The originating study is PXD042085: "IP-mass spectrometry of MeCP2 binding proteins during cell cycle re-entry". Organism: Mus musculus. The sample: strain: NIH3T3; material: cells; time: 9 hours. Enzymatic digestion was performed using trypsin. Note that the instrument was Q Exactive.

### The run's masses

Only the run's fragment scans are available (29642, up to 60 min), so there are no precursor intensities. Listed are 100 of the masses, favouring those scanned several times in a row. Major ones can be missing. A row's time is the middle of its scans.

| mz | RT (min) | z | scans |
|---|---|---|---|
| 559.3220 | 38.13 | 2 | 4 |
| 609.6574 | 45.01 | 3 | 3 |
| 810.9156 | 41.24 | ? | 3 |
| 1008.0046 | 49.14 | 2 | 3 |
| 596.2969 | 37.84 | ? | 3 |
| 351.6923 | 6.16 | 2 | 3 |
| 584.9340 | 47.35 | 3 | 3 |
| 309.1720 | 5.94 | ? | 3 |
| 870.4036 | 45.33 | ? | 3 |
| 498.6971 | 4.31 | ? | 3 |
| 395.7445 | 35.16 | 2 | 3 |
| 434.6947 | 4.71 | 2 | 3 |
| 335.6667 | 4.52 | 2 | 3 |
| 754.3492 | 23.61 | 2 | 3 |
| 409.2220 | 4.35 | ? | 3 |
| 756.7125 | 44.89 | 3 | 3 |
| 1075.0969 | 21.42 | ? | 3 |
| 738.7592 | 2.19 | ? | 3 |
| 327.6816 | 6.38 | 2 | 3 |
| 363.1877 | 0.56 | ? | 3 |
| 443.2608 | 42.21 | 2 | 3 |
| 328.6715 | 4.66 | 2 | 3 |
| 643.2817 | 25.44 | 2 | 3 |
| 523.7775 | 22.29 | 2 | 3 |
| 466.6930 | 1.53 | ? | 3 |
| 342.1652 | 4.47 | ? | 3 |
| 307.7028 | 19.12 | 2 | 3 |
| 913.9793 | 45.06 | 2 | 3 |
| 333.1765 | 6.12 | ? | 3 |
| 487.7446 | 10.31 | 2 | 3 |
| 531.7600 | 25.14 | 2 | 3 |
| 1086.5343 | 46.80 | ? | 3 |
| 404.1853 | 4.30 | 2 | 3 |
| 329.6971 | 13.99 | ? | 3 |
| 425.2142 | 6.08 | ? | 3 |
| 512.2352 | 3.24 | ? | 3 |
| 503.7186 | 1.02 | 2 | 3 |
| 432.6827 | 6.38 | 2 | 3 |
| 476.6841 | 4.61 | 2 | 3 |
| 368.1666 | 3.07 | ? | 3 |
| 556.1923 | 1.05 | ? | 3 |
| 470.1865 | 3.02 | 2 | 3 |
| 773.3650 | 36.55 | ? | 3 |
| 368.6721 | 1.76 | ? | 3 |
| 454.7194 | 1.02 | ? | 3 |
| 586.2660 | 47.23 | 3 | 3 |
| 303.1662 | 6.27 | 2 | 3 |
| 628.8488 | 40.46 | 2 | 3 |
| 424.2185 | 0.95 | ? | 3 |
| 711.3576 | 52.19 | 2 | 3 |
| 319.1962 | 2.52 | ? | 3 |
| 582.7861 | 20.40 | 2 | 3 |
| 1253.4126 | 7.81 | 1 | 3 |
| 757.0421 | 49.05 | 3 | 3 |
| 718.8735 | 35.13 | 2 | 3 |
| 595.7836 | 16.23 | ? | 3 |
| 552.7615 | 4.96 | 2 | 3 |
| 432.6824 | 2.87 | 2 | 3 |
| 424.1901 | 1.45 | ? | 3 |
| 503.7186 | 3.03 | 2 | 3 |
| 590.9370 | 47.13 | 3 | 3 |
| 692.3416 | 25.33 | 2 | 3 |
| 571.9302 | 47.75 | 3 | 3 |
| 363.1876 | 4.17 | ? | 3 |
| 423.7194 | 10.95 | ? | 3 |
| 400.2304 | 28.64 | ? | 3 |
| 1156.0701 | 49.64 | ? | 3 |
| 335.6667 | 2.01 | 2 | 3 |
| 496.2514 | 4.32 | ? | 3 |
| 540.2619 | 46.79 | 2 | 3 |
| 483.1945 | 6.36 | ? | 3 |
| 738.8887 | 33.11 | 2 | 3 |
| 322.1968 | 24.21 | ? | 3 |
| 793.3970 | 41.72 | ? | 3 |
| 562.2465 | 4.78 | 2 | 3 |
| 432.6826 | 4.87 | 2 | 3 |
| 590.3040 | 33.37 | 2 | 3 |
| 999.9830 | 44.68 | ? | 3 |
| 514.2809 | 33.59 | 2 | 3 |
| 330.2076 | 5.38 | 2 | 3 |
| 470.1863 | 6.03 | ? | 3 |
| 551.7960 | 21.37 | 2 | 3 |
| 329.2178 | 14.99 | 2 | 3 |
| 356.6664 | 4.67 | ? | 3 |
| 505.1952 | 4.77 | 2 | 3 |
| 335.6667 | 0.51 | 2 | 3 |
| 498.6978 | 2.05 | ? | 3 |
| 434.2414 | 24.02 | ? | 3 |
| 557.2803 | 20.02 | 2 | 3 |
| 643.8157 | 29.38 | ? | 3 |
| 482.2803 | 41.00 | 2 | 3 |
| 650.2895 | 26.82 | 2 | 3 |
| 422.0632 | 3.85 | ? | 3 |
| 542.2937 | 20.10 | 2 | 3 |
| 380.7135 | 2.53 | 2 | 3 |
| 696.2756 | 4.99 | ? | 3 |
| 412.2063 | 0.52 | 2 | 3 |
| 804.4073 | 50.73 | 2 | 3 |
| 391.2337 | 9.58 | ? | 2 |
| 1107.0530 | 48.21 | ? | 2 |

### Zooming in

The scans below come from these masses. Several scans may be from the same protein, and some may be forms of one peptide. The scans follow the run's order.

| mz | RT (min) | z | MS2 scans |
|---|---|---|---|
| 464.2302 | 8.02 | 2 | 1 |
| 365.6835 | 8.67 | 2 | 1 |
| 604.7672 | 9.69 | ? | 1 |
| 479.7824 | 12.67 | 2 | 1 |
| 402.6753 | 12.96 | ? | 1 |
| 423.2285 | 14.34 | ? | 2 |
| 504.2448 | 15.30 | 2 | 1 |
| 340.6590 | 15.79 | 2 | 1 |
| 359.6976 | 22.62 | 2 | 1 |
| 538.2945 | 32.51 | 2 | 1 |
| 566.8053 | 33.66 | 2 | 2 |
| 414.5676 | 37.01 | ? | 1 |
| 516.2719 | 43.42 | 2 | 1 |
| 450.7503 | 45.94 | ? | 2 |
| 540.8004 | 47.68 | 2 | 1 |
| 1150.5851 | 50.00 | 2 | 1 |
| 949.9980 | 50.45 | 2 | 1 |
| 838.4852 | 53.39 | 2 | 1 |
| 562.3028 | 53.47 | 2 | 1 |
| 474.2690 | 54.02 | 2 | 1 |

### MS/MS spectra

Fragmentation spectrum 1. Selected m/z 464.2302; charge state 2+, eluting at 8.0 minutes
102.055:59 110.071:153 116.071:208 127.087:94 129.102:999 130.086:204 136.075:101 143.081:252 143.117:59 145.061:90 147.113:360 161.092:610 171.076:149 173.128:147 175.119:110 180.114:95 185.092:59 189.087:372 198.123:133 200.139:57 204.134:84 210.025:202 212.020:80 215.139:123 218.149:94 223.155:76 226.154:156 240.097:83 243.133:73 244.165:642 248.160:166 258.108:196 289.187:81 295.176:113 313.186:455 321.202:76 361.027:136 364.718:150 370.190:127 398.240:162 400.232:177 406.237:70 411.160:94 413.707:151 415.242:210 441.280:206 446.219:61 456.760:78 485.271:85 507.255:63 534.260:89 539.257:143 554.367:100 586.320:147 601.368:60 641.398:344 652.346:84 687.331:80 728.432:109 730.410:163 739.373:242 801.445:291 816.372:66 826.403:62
Putative peptide: TSSIKS(+79.97)PK, 99%
Ion assignments: [(147.113, "y1+"), (244.165, "y2+"), (411.160, "y3+"), (539.257, "y4+"), (652.346, "y5+"), (739.373, "y6+"), (370.190, "y6++"), (826.403, "y7+"), (413.707, "y7++"), (189.087, "b2+"), (129.102, "y1-H2O+"), (130.086, "y1-NH3+"), (226.154, "y2-H2O+"), (313.186, "y3-H3PO4+"), (441.280, "y4-H3PO4+"), (554.367, "y5-H3PO4+"), (641.398, "y6-H3PO4+"), (321.202, "y6-H3PO4++"), (728.432, "y7-H3PO4+"), (364.718, "y7-H3PO4++"), (171.076, "b2-H2O+"), (258.108, "b3-H2O+"), (586.320, "b6-H3PO4+"), (161.092, "a2+"), (415.242, "precursor-H3PO4++")]

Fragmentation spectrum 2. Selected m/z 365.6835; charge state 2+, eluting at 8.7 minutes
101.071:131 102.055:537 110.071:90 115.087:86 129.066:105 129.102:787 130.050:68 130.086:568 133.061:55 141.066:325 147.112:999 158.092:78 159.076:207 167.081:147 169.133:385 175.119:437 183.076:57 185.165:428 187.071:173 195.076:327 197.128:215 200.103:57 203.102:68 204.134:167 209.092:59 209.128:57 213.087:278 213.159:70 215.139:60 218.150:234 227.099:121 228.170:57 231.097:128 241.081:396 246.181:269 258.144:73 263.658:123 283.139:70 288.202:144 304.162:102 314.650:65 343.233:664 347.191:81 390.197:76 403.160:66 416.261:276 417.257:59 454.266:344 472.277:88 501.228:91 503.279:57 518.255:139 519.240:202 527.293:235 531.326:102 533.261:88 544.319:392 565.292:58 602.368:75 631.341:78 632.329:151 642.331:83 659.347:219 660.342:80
Putative peptide: not identified

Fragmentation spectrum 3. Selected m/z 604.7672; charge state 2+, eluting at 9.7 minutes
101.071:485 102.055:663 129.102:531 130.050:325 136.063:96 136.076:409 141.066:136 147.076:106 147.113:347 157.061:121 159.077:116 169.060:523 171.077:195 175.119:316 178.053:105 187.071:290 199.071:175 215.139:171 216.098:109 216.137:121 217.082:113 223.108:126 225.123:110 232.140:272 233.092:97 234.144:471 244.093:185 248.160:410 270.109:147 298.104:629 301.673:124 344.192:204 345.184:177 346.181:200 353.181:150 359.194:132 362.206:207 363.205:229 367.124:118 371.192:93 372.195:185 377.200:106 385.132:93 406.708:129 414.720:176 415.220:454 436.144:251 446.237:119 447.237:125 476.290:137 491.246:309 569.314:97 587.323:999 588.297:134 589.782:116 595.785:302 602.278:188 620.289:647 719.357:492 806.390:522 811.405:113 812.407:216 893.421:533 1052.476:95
Putative peptide: EGESSVENETK, 99%
Ion assignments: [(147.113, "y1+"), (248.160, "y2+"), (377.200, "y3+"), (491.246, "y4+"), (620.289, "y5+"), (719.357, "y6+"), (806.390, "y7+"), (893.421, "y8+"), (187.071, "b2+"), (129.102, "y1-H2O+"), (359.194, "y3-H2O+"), (602.278, "y5-H2O+"), (169.060, "b2-H2O+"), (298.104, "b3-H2O+"), (385.132, "b4-H2O+"), (102.055, "a1+"), (159.077, "a2+")]

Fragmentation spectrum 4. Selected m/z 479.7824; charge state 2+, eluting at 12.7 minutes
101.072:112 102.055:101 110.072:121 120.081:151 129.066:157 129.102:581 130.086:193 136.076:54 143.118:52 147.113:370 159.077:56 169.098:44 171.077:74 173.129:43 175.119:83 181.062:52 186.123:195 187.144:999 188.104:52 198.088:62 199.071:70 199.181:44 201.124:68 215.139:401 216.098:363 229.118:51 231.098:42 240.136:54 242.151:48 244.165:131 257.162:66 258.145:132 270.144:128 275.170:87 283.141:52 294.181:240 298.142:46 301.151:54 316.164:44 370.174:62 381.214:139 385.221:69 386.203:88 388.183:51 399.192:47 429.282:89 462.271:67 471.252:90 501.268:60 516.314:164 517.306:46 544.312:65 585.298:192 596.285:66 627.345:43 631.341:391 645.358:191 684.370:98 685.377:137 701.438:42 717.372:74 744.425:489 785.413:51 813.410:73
Putative peptide: no reliable match

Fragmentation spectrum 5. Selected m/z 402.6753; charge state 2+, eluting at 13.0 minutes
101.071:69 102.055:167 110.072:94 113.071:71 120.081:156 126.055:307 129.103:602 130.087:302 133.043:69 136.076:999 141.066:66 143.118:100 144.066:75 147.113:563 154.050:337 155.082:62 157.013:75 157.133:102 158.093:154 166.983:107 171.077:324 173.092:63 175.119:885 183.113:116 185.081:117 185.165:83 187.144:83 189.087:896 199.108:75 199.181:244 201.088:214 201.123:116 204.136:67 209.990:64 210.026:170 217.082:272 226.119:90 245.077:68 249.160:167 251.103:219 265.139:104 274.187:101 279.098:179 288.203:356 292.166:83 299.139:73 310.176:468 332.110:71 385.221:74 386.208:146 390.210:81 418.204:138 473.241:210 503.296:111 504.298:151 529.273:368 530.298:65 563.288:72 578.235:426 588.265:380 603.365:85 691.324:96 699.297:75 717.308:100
Putative peptide: TDDSNPR, 85%; else another sequence or form, 15%
Ion assignments: [(175.119, "y1+"), (386.208, "y3+"), (473.241, "y4+"), (588.265, "y5+"), (217.082, "b2+"), (332.110, "b3+"), (158.093, "y1-NH3+"), (189.087, "a2+")]

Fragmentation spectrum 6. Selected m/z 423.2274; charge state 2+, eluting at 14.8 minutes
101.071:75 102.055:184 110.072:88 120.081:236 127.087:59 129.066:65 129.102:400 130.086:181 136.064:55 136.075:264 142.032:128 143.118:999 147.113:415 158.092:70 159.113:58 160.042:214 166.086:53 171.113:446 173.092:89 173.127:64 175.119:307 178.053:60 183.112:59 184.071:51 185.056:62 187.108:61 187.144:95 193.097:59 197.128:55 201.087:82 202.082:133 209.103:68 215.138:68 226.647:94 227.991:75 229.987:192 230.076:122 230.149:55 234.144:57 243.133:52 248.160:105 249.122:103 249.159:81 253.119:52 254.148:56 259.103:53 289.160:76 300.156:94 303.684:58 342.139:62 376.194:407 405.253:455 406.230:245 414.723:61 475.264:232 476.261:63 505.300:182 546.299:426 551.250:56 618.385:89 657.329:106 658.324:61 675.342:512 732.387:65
Putative peptide: GLEAVSNR, 99%
Ion assignments: [(175.119, "y1+"), (289.160, "y2+"), (376.194, "y3+"), (475.264, "y4+"), (546.299, "y5+"), (675.342, "y6+"), (171.113, "b2+"), (300.156, "b3+"), (158.092, "y1-NH3+"), (657.329, "y6-H2O+"), (143.118, "a2+"), (102.055, "imm E")]

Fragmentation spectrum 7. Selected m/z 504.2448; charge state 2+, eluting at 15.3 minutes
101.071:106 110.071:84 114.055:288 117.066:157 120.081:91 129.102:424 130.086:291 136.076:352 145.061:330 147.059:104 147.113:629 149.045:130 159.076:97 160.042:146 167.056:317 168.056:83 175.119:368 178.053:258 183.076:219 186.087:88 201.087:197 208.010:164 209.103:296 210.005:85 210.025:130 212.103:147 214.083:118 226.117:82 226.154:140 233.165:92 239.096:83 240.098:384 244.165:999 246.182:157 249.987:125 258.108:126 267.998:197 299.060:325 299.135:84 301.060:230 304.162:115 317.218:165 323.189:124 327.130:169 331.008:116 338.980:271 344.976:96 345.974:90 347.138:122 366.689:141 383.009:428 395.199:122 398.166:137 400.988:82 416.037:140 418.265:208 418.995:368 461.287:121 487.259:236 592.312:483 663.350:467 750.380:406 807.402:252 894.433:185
Putative peptide: no reliable match

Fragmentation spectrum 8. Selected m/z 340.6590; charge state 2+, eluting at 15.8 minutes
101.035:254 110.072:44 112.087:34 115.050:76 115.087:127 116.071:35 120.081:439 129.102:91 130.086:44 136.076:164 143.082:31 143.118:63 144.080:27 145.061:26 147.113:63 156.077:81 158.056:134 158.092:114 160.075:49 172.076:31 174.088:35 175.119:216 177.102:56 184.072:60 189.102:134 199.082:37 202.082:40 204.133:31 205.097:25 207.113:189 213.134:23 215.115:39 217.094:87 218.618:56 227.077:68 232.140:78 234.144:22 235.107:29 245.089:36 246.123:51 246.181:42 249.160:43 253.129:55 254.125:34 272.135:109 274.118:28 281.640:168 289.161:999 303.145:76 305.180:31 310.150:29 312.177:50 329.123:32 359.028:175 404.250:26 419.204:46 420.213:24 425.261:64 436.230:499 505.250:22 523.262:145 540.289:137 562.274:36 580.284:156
Putative peptide: (+43.01)-GGSFGGR, 90%
Ion assignments: [(175.119, "y1+"), (232.140, "y2+"), (289.161, "y3+"), (436.230, "y4+"), (218.618, "y4++"), (523.262, "y5+"), (580.284, "y6+"), (101.035, "b1+"), (158.056, "b2+"), (245.089, "b3+"), (158.092, "y1-NH3+"), (215.115, "y2-NH3+"), (272.135, "y3-NH3+"), (419.204, "y4-NH3+"), (505.250, "y5-H2O+"), (253.129, "y5-H2O++"), (562.274, "y6-H2O+"), (281.640, "y6-H2O++"), (227.077, "b3-H2O+"), (217.094, "a3+"), (115.050, "internal GG"), (145.061, "internal GS"), (177.102, "internal FG-CO"), (205.097, "internal FG"), (207.113, "internal SF-CO"), (235.107, "internal SF"), (112.087, "imm R-NH3"), (120.081, "imm F")]

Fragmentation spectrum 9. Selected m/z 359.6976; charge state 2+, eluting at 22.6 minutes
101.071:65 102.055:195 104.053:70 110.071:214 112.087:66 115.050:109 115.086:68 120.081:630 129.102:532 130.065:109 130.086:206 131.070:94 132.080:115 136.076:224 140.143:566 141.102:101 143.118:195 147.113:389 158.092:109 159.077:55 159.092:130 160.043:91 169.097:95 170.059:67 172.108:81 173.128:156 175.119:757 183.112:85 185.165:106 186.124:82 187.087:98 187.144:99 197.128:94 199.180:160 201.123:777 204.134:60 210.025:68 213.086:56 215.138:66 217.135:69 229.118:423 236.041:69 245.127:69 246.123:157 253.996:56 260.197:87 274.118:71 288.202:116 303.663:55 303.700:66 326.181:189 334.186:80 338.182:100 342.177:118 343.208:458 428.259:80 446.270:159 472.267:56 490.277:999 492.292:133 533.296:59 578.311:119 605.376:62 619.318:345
Putative peptide: unidentified

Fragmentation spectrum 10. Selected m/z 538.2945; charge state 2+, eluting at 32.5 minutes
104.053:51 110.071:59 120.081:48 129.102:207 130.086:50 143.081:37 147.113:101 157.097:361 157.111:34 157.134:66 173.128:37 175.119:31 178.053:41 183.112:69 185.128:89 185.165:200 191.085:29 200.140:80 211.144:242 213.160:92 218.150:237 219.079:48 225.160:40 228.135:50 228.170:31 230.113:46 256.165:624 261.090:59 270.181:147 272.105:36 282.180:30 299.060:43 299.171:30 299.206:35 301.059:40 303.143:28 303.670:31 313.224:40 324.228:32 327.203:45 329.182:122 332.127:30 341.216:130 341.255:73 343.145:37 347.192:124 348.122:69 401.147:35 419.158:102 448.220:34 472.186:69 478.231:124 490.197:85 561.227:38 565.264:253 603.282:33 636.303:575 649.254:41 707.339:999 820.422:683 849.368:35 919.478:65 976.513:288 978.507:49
Putative peptide: VGVLAASMEAK, 99%
Ion assignments: [(147.113, "y1+"), (218.150, "y2+"), (347.192, "y3+"), (478.231, "y4+"), (565.264, "y5+"), (636.303, "y6+"), (707.339, "y7+"), (820.422, "y8+"), (976.513, "y10+"), (157.097, "b2+"), (256.165, "b3+"), (130.086, "y1-NH3+"), (200.140, "y2-H2O+"), (329.182, "y3-H2O+"), (129.102, "a2+"), (228.170, "a3+"), (143.081, "internal AA"), (157.134, "internal LA-CO"), (185.128, "internal LA"), (185.165, "internal VL-CO"), (191.085, "internal SM-CO"), (213.160, "internal VL"), (219.079, "internal SM"), (230.113, "internal AAS"), (261.090, "internal ME"), (270.181, "internal GVL"), (332.127, "internal MEA"), (341.216, "internal GVLA"), (348.122, "internal SME"), (419.158, "internal ASME"), (104.053, "imm M")]

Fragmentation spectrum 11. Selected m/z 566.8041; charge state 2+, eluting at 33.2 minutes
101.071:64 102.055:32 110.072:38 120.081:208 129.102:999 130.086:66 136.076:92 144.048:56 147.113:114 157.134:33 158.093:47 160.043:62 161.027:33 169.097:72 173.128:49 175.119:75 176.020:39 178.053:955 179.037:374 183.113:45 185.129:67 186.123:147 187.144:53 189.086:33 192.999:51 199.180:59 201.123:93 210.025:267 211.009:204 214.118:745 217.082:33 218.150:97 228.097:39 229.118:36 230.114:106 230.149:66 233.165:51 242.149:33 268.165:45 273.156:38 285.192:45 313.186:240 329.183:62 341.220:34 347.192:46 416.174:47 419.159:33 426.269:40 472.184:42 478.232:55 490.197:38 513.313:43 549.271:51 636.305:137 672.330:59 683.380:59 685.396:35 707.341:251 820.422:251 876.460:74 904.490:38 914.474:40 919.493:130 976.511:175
Against scan 10, the neutral mass is about 57.02 Da heavier. The peaks in common include that scan's y1+, y2+, y3+, y4+, y6+, y7+, y8+ and y10+. Moved by the same mass: that scan's b2+ to 214.118, b3+ to 313.186.
Putative peptide: (+57.02)-VGVLAASMEAK, 85%; else another sequence or form, 15%
Ion assignments: [(147.113, "y1+"), (218.150, "y2+"), (347.192, "y3+"), (478.232, "y4+"), (636.305, "y6+"), (707.341, "y7+"), (820.422, "y8+"), (919.493, "y9+"), (976.511, "y10+"), (214.118, "b2+"), (313.186, "b3+"), (426.269, "b4+"), (130.086, "y1-NH3+"), (201.123, "y2-NH3+"), (329.183, "y3-H2O+"), (129.102, "a1+"), (186.123, "a2+"), (285.192, "a3+"), (157.134, "internal LA-CO"), (185.129, "internal LA"), (230.114, "internal AAS"), (341.220, "internal GVLA"), (419.159, "internal ASME"), (102.055, "imm E")]

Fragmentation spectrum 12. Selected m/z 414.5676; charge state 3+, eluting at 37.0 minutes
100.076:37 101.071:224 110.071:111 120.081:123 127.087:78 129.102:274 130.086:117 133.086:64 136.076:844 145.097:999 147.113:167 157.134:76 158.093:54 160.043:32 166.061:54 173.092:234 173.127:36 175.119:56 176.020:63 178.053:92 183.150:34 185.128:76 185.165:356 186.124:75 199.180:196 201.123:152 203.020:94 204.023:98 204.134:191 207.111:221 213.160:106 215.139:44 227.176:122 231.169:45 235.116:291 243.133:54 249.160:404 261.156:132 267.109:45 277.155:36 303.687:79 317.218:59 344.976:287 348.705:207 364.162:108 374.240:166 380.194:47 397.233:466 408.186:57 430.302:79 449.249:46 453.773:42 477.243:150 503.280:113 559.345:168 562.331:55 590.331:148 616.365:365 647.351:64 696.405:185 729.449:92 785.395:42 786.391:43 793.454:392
Putative peptide: TAYLPHELLGK, 99%
Ion assignments: [(147.113, "y1+"), (204.134, "y2+"), (317.218, "y3+"), (430.302, "y4+"), (559.345, "y5+"), (696.405, "y6+"), (348.705, "y6++"), (793.454, "y7+"), (397.233, "y7++"), (453.773, "y8++"), (173.092, "b2+"), (129.102, "y1-H2O+"), (130.086, "y1-NH3+"), (186.124, "y2-H2O+"), (145.097, "a2+"), (199.180, "internal LL-CO"), (215.139, "internal EL-CO"), (227.176, "internal LL"), (243.133, "internal EL"), (249.160, "internal YL-CO"), (267.109, "internal HE"), (277.155, "internal YL"), (364.162, "internal PHE"), (380.194, "internal HEL"), (477.243, "internal LPHE"), (590.331, "internal PHELL"), (647.351, "internal PHELLG"), (110.071, "imm H"), (136.076, "imm Y")]

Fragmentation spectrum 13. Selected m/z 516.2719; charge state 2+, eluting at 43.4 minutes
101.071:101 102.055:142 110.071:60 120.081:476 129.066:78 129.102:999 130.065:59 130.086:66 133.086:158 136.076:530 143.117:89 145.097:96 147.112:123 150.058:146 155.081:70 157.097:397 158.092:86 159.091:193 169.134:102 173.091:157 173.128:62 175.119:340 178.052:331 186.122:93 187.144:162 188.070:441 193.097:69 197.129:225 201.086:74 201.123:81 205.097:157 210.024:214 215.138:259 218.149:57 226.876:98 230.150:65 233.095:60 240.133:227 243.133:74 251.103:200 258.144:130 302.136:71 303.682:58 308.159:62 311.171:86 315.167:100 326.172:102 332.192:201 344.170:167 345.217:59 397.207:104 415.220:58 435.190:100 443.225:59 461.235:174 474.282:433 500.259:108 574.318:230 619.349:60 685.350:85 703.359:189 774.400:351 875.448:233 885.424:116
Putative peptide: (+43.01)-LTAEIENAK, 90%
Ion assignments: [(147.112, "y1+"), (218.149, "y2+"), (332.192, "y3+"), (461.235, "y4+"), (574.318, "y5+"), (703.359, "y6+"), (774.400, "y7+"), (875.448, "y8+"), (157.097, "b1+"), (258.144, "b2+"), (885.424, "b8+"), (130.086, "y1-NH3+"), (201.123, "y2-NH3+"), (315.167, "y3-NH3+"), (443.225, "y4-H2O+"), (685.350, "y6-H2O+"), (240.133, "b2-H2O+"), (311.171, "b3-H2O+"), (129.102, "a1+"), (230.150, "a2+"), (302.136, "internal TAE"), (415.220, "internal TAEI"), (102.055, "imm E")]

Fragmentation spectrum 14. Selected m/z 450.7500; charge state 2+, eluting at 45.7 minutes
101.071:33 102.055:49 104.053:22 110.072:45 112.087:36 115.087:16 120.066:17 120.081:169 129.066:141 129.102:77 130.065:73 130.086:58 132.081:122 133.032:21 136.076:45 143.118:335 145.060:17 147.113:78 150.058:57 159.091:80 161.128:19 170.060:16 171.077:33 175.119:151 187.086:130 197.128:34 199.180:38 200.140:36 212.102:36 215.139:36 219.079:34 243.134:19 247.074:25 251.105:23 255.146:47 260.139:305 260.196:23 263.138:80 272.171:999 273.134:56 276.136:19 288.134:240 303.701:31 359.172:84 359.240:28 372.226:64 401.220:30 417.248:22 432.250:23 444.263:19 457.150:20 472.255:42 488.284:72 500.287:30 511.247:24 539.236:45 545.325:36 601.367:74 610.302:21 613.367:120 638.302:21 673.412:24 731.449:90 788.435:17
Putative peptide: WTLLDPR, 85%; else another sequence or form, 15%
Ion assignments: [(175.119, "y1+"), (272.171, "y2+"), (500.287, "y4+"), (613.367, "y5+"), (288.134, "b2+"), (401.220, "b3+"), (255.146, "y2-NH3+"), (260.139, "a2+"), (197.128, "internal TL-H2O"), (215.139, "internal TL"), (112.087, "imm R-NH3"), (159.091, "imm W")]

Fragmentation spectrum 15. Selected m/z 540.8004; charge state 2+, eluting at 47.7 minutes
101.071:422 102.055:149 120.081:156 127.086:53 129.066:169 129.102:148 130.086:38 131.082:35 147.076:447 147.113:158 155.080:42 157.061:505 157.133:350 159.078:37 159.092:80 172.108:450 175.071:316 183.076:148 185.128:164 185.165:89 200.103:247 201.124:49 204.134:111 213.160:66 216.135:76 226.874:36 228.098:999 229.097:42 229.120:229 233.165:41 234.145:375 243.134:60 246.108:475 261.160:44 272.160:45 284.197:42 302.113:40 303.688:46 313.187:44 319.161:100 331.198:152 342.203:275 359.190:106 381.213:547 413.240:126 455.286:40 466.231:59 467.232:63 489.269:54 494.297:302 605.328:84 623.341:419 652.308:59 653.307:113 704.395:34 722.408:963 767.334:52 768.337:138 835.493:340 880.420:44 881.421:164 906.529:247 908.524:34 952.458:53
Putative peptide: SSAIVEIFSK, 99%
Ion assignments: [(147.113, "y1+"), (234.145, "y2+"), (381.213, "y3+"), (494.297, "y4+"), (623.341, "y5+"), (722.408, "y6+"), (835.493, "y7+"), (906.529, "y8+"), (175.071, "b2+"), (246.108, "b3+"), (359.190, "b4+"), (129.102, "y1-H2O+"), (130.086, "y1-NH3+"), (216.135, "y2-H2O+"), (605.328, "y5-H2O+"), (704.395, "y6-H2O+"), (157.061, "b2-H2O+"), (228.098, "b3-H2O+"), (147.076, "a2+"), (331.198, "a4+"), (131.082, "internal SA-CO"), (157.133, "internal AI-CO"), (159.078, "internal SA"), (185.128, "internal AI"), (185.165, "internal IV-CO"), (201.124, "internal VE-CO"), (213.160, "internal IV"), (229.120, "internal VE"), (233.165, "internal IF-CO"), (243.134, "internal EI"), (261.160, "internal IF"), (272.160, "internal SAI"), (284.197, "internal AIV"), (342.203, "internal IVE"), (413.240, "internal AIVE"), (455.286, "internal IVEI"), (489.269, "internal VEIF"), (102.055, "imm E"), (120.081, "imm F")]

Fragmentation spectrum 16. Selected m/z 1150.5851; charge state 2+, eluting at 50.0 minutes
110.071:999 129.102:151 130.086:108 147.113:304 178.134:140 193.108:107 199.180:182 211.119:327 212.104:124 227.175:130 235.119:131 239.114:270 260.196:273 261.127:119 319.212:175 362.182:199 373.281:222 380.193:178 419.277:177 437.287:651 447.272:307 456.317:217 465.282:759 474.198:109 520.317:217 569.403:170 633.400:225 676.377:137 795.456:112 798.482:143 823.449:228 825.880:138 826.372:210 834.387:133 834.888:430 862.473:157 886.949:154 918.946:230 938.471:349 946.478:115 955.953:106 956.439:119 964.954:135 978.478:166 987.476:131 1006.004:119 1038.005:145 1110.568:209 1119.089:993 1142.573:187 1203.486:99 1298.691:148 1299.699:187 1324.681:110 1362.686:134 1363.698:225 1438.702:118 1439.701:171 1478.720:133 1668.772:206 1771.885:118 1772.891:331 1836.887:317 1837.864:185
Putative peptide: no confident match
Some peaks fit a peptide that may have been co-isolated: IITHPNFNGNTLDNDIM(+15.99)LIK (2+, m/z 1150.09): y1+ 147.113, b2+ 227.175, y2+ 260.196, y3+ 373.281, b4+ 465.282, y4+ 520.317, y5+ 633.400, b6+ 676.377, b7+ 823.449, y7+ 862.473, y12+ 1362.686

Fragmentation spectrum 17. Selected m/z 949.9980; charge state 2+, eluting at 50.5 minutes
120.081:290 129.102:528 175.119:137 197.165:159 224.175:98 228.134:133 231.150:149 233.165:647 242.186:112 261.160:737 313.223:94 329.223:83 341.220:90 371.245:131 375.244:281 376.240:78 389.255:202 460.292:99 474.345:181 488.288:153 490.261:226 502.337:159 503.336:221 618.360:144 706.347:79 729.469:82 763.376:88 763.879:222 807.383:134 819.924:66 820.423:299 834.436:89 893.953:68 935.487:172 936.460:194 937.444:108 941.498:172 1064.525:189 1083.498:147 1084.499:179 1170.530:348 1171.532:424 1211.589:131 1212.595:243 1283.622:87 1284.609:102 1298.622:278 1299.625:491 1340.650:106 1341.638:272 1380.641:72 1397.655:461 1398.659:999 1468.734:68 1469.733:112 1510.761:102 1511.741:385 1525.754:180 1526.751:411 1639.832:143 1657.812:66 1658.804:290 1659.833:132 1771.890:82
Putative peptide: KLFIGGLSFETTDDSLR, 99%
Ion assignments: [(175.119, "y1+"), (490.261, "y4+"), (706.347, "y6+"), (807.383, "y7+"), (1083.498, "y9+"), (1170.530, "y10+"), (1283.622, "y11+"), (1340.650, "y12+"), (1397.655, "y13+"), (1510.761, "y14+"), (1657.812, "y15+"), (242.186, "b2+"), (389.255, "b3+"), (502.337, "b4+"), (729.469, "b7+"), (1380.641, "y13-NH3+"), (224.175, "b2-H2O+"), (371.245, "b3-H2O+"), (474.345, "a4+"), (941.498, "precursor-NH3++"), (228.134, "internal IGG"), (341.220, "internal IGGL"), (120.081, "imm F"), (1084.499, "y9+ M+1"), (1171.532, "y10+ M+1")]

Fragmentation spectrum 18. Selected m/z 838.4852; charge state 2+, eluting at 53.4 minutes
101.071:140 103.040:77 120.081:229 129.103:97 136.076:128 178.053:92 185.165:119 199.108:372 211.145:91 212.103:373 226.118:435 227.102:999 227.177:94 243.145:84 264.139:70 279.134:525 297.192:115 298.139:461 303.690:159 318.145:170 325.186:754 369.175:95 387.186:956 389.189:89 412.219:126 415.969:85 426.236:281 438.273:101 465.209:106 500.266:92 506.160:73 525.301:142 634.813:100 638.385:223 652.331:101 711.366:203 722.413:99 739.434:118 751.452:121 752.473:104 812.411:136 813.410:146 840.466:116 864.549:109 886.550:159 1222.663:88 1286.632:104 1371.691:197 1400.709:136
Putative peptide: no reliable match

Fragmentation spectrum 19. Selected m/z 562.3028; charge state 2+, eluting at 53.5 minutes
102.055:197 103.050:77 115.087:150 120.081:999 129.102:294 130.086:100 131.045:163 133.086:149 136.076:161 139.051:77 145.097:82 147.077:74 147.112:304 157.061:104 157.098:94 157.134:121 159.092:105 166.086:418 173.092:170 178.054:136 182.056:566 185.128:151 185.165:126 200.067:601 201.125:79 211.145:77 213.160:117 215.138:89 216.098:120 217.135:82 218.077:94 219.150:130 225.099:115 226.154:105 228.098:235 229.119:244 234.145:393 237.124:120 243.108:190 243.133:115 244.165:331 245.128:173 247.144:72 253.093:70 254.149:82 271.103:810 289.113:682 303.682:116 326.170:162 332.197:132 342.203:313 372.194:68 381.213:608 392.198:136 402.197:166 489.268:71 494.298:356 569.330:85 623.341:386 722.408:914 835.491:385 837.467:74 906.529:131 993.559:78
Compared with scan 15, the neutral mass is about 43.00 Da heavier. Recurring here: scan 15's y1+, y2+, y3+, y4+, y5+, y6+, y7+ and y8+. Shifted by that mass: that scan's b2+ to 218.077, b3+ to 289.113, b4+ to 402.197.
Putative peptide: (+43.01)-SSAIVEIFSK, 90%
Ion assignments: [(147.112, "y1+"), (234.145, "y2+"), (381.213, "y3+"), (494.298, "y4+"), (623.341, "y5+"), (722.408, "y6+"), (835.491, "y7+"), (906.529, "y8+"), (993.559, "y9+"), (131.045, "b1+"), (218.077, "b2+"), (289.113, "b3+"), (402.197, "b4+"), (129.102, "y1-H2O+"), (130.086, "y1-NH3+"), (200.067, "b2-H2O+"), (271.103, "b3-H2O+"), (103.050, "a1+"), (157.134, "internal AI-CO"), (185.128, "internal AI"), (185.165, "internal IV-CO"), (201.125, "internal VE-CO"), (213.160, "internal IV"), (215.138, "internal EI-CO"), (229.119, "internal VE"), (243.133, "internal EI"), (342.203, "internal IVE"), (489.268, "internal VEIF"), (102.055, "imm E"), (120.081, "imm F")]

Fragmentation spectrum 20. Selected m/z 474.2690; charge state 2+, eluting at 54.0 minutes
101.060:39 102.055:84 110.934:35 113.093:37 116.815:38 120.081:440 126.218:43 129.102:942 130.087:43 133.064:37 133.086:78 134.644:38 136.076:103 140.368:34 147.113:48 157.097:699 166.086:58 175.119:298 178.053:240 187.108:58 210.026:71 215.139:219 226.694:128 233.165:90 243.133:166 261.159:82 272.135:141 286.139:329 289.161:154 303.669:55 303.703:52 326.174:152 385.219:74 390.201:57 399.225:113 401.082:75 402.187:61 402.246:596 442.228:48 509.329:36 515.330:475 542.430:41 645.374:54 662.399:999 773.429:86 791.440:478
Putative peptide: unidentified

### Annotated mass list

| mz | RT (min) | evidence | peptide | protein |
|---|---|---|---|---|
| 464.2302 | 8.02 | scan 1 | TSSIKS(+79.97)PK | Lima1 |
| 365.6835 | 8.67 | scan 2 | unlabelled | - |
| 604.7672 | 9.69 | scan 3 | EGESSVENETK | Cavin2 |
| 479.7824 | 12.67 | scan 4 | unlabelled | - |
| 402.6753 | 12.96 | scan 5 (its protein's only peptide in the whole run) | TDDSNPR | Wdr70 (rests on one peptide) |
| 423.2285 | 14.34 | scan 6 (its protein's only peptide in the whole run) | GLEAVSNR | Rc3h1 (rests on one peptide) |
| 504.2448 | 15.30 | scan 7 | unlabelled | - |
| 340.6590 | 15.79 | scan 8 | (+43.01)-GGSFGGR | Hnrnpa3 |
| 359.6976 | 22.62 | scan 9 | unlabelled | - |
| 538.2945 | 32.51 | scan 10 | VGVLAASMEAK | Lima1 |
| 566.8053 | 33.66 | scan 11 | (+57.02)-VGVLAASMEAK | Lima1 |
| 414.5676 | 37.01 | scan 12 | TAYLPHELLGK | Dap3 |
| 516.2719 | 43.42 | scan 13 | (+43.01)-LTAEIENAK | Krt85 (or a close relative) |
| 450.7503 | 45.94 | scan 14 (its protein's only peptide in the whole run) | WTLLDPR | Cyp27a1 (rests on one peptide) |
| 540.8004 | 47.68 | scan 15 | SSAIVEIFSK | Lima1 |
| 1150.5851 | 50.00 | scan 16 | unlabelled | - |
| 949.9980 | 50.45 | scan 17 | KLFIGGLSFETTDDSLR | Hnrnpa3 |
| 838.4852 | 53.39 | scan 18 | unlabelled | - |
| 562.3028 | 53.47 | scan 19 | (+43.01)-SSAIVEIFSK | Lima1 |
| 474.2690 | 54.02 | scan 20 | unlabelled | - |

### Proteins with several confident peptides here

- Scans 1, 10, 11, 15 and 19: 3 peptides of LIM domain and actin-binding protein 1 (Lima1, Q9ERG0). These scans cover residues 31-40, 499-509 and 597-604 of its 753 residues.
- Scans 8 and 17: 2 peptides of Heterogeneous nuclear ribonucleoprotein A3 (Hnrnpa3, Q8BG05). These scans cover residues 36-52 and 349-355 of its 379 residues.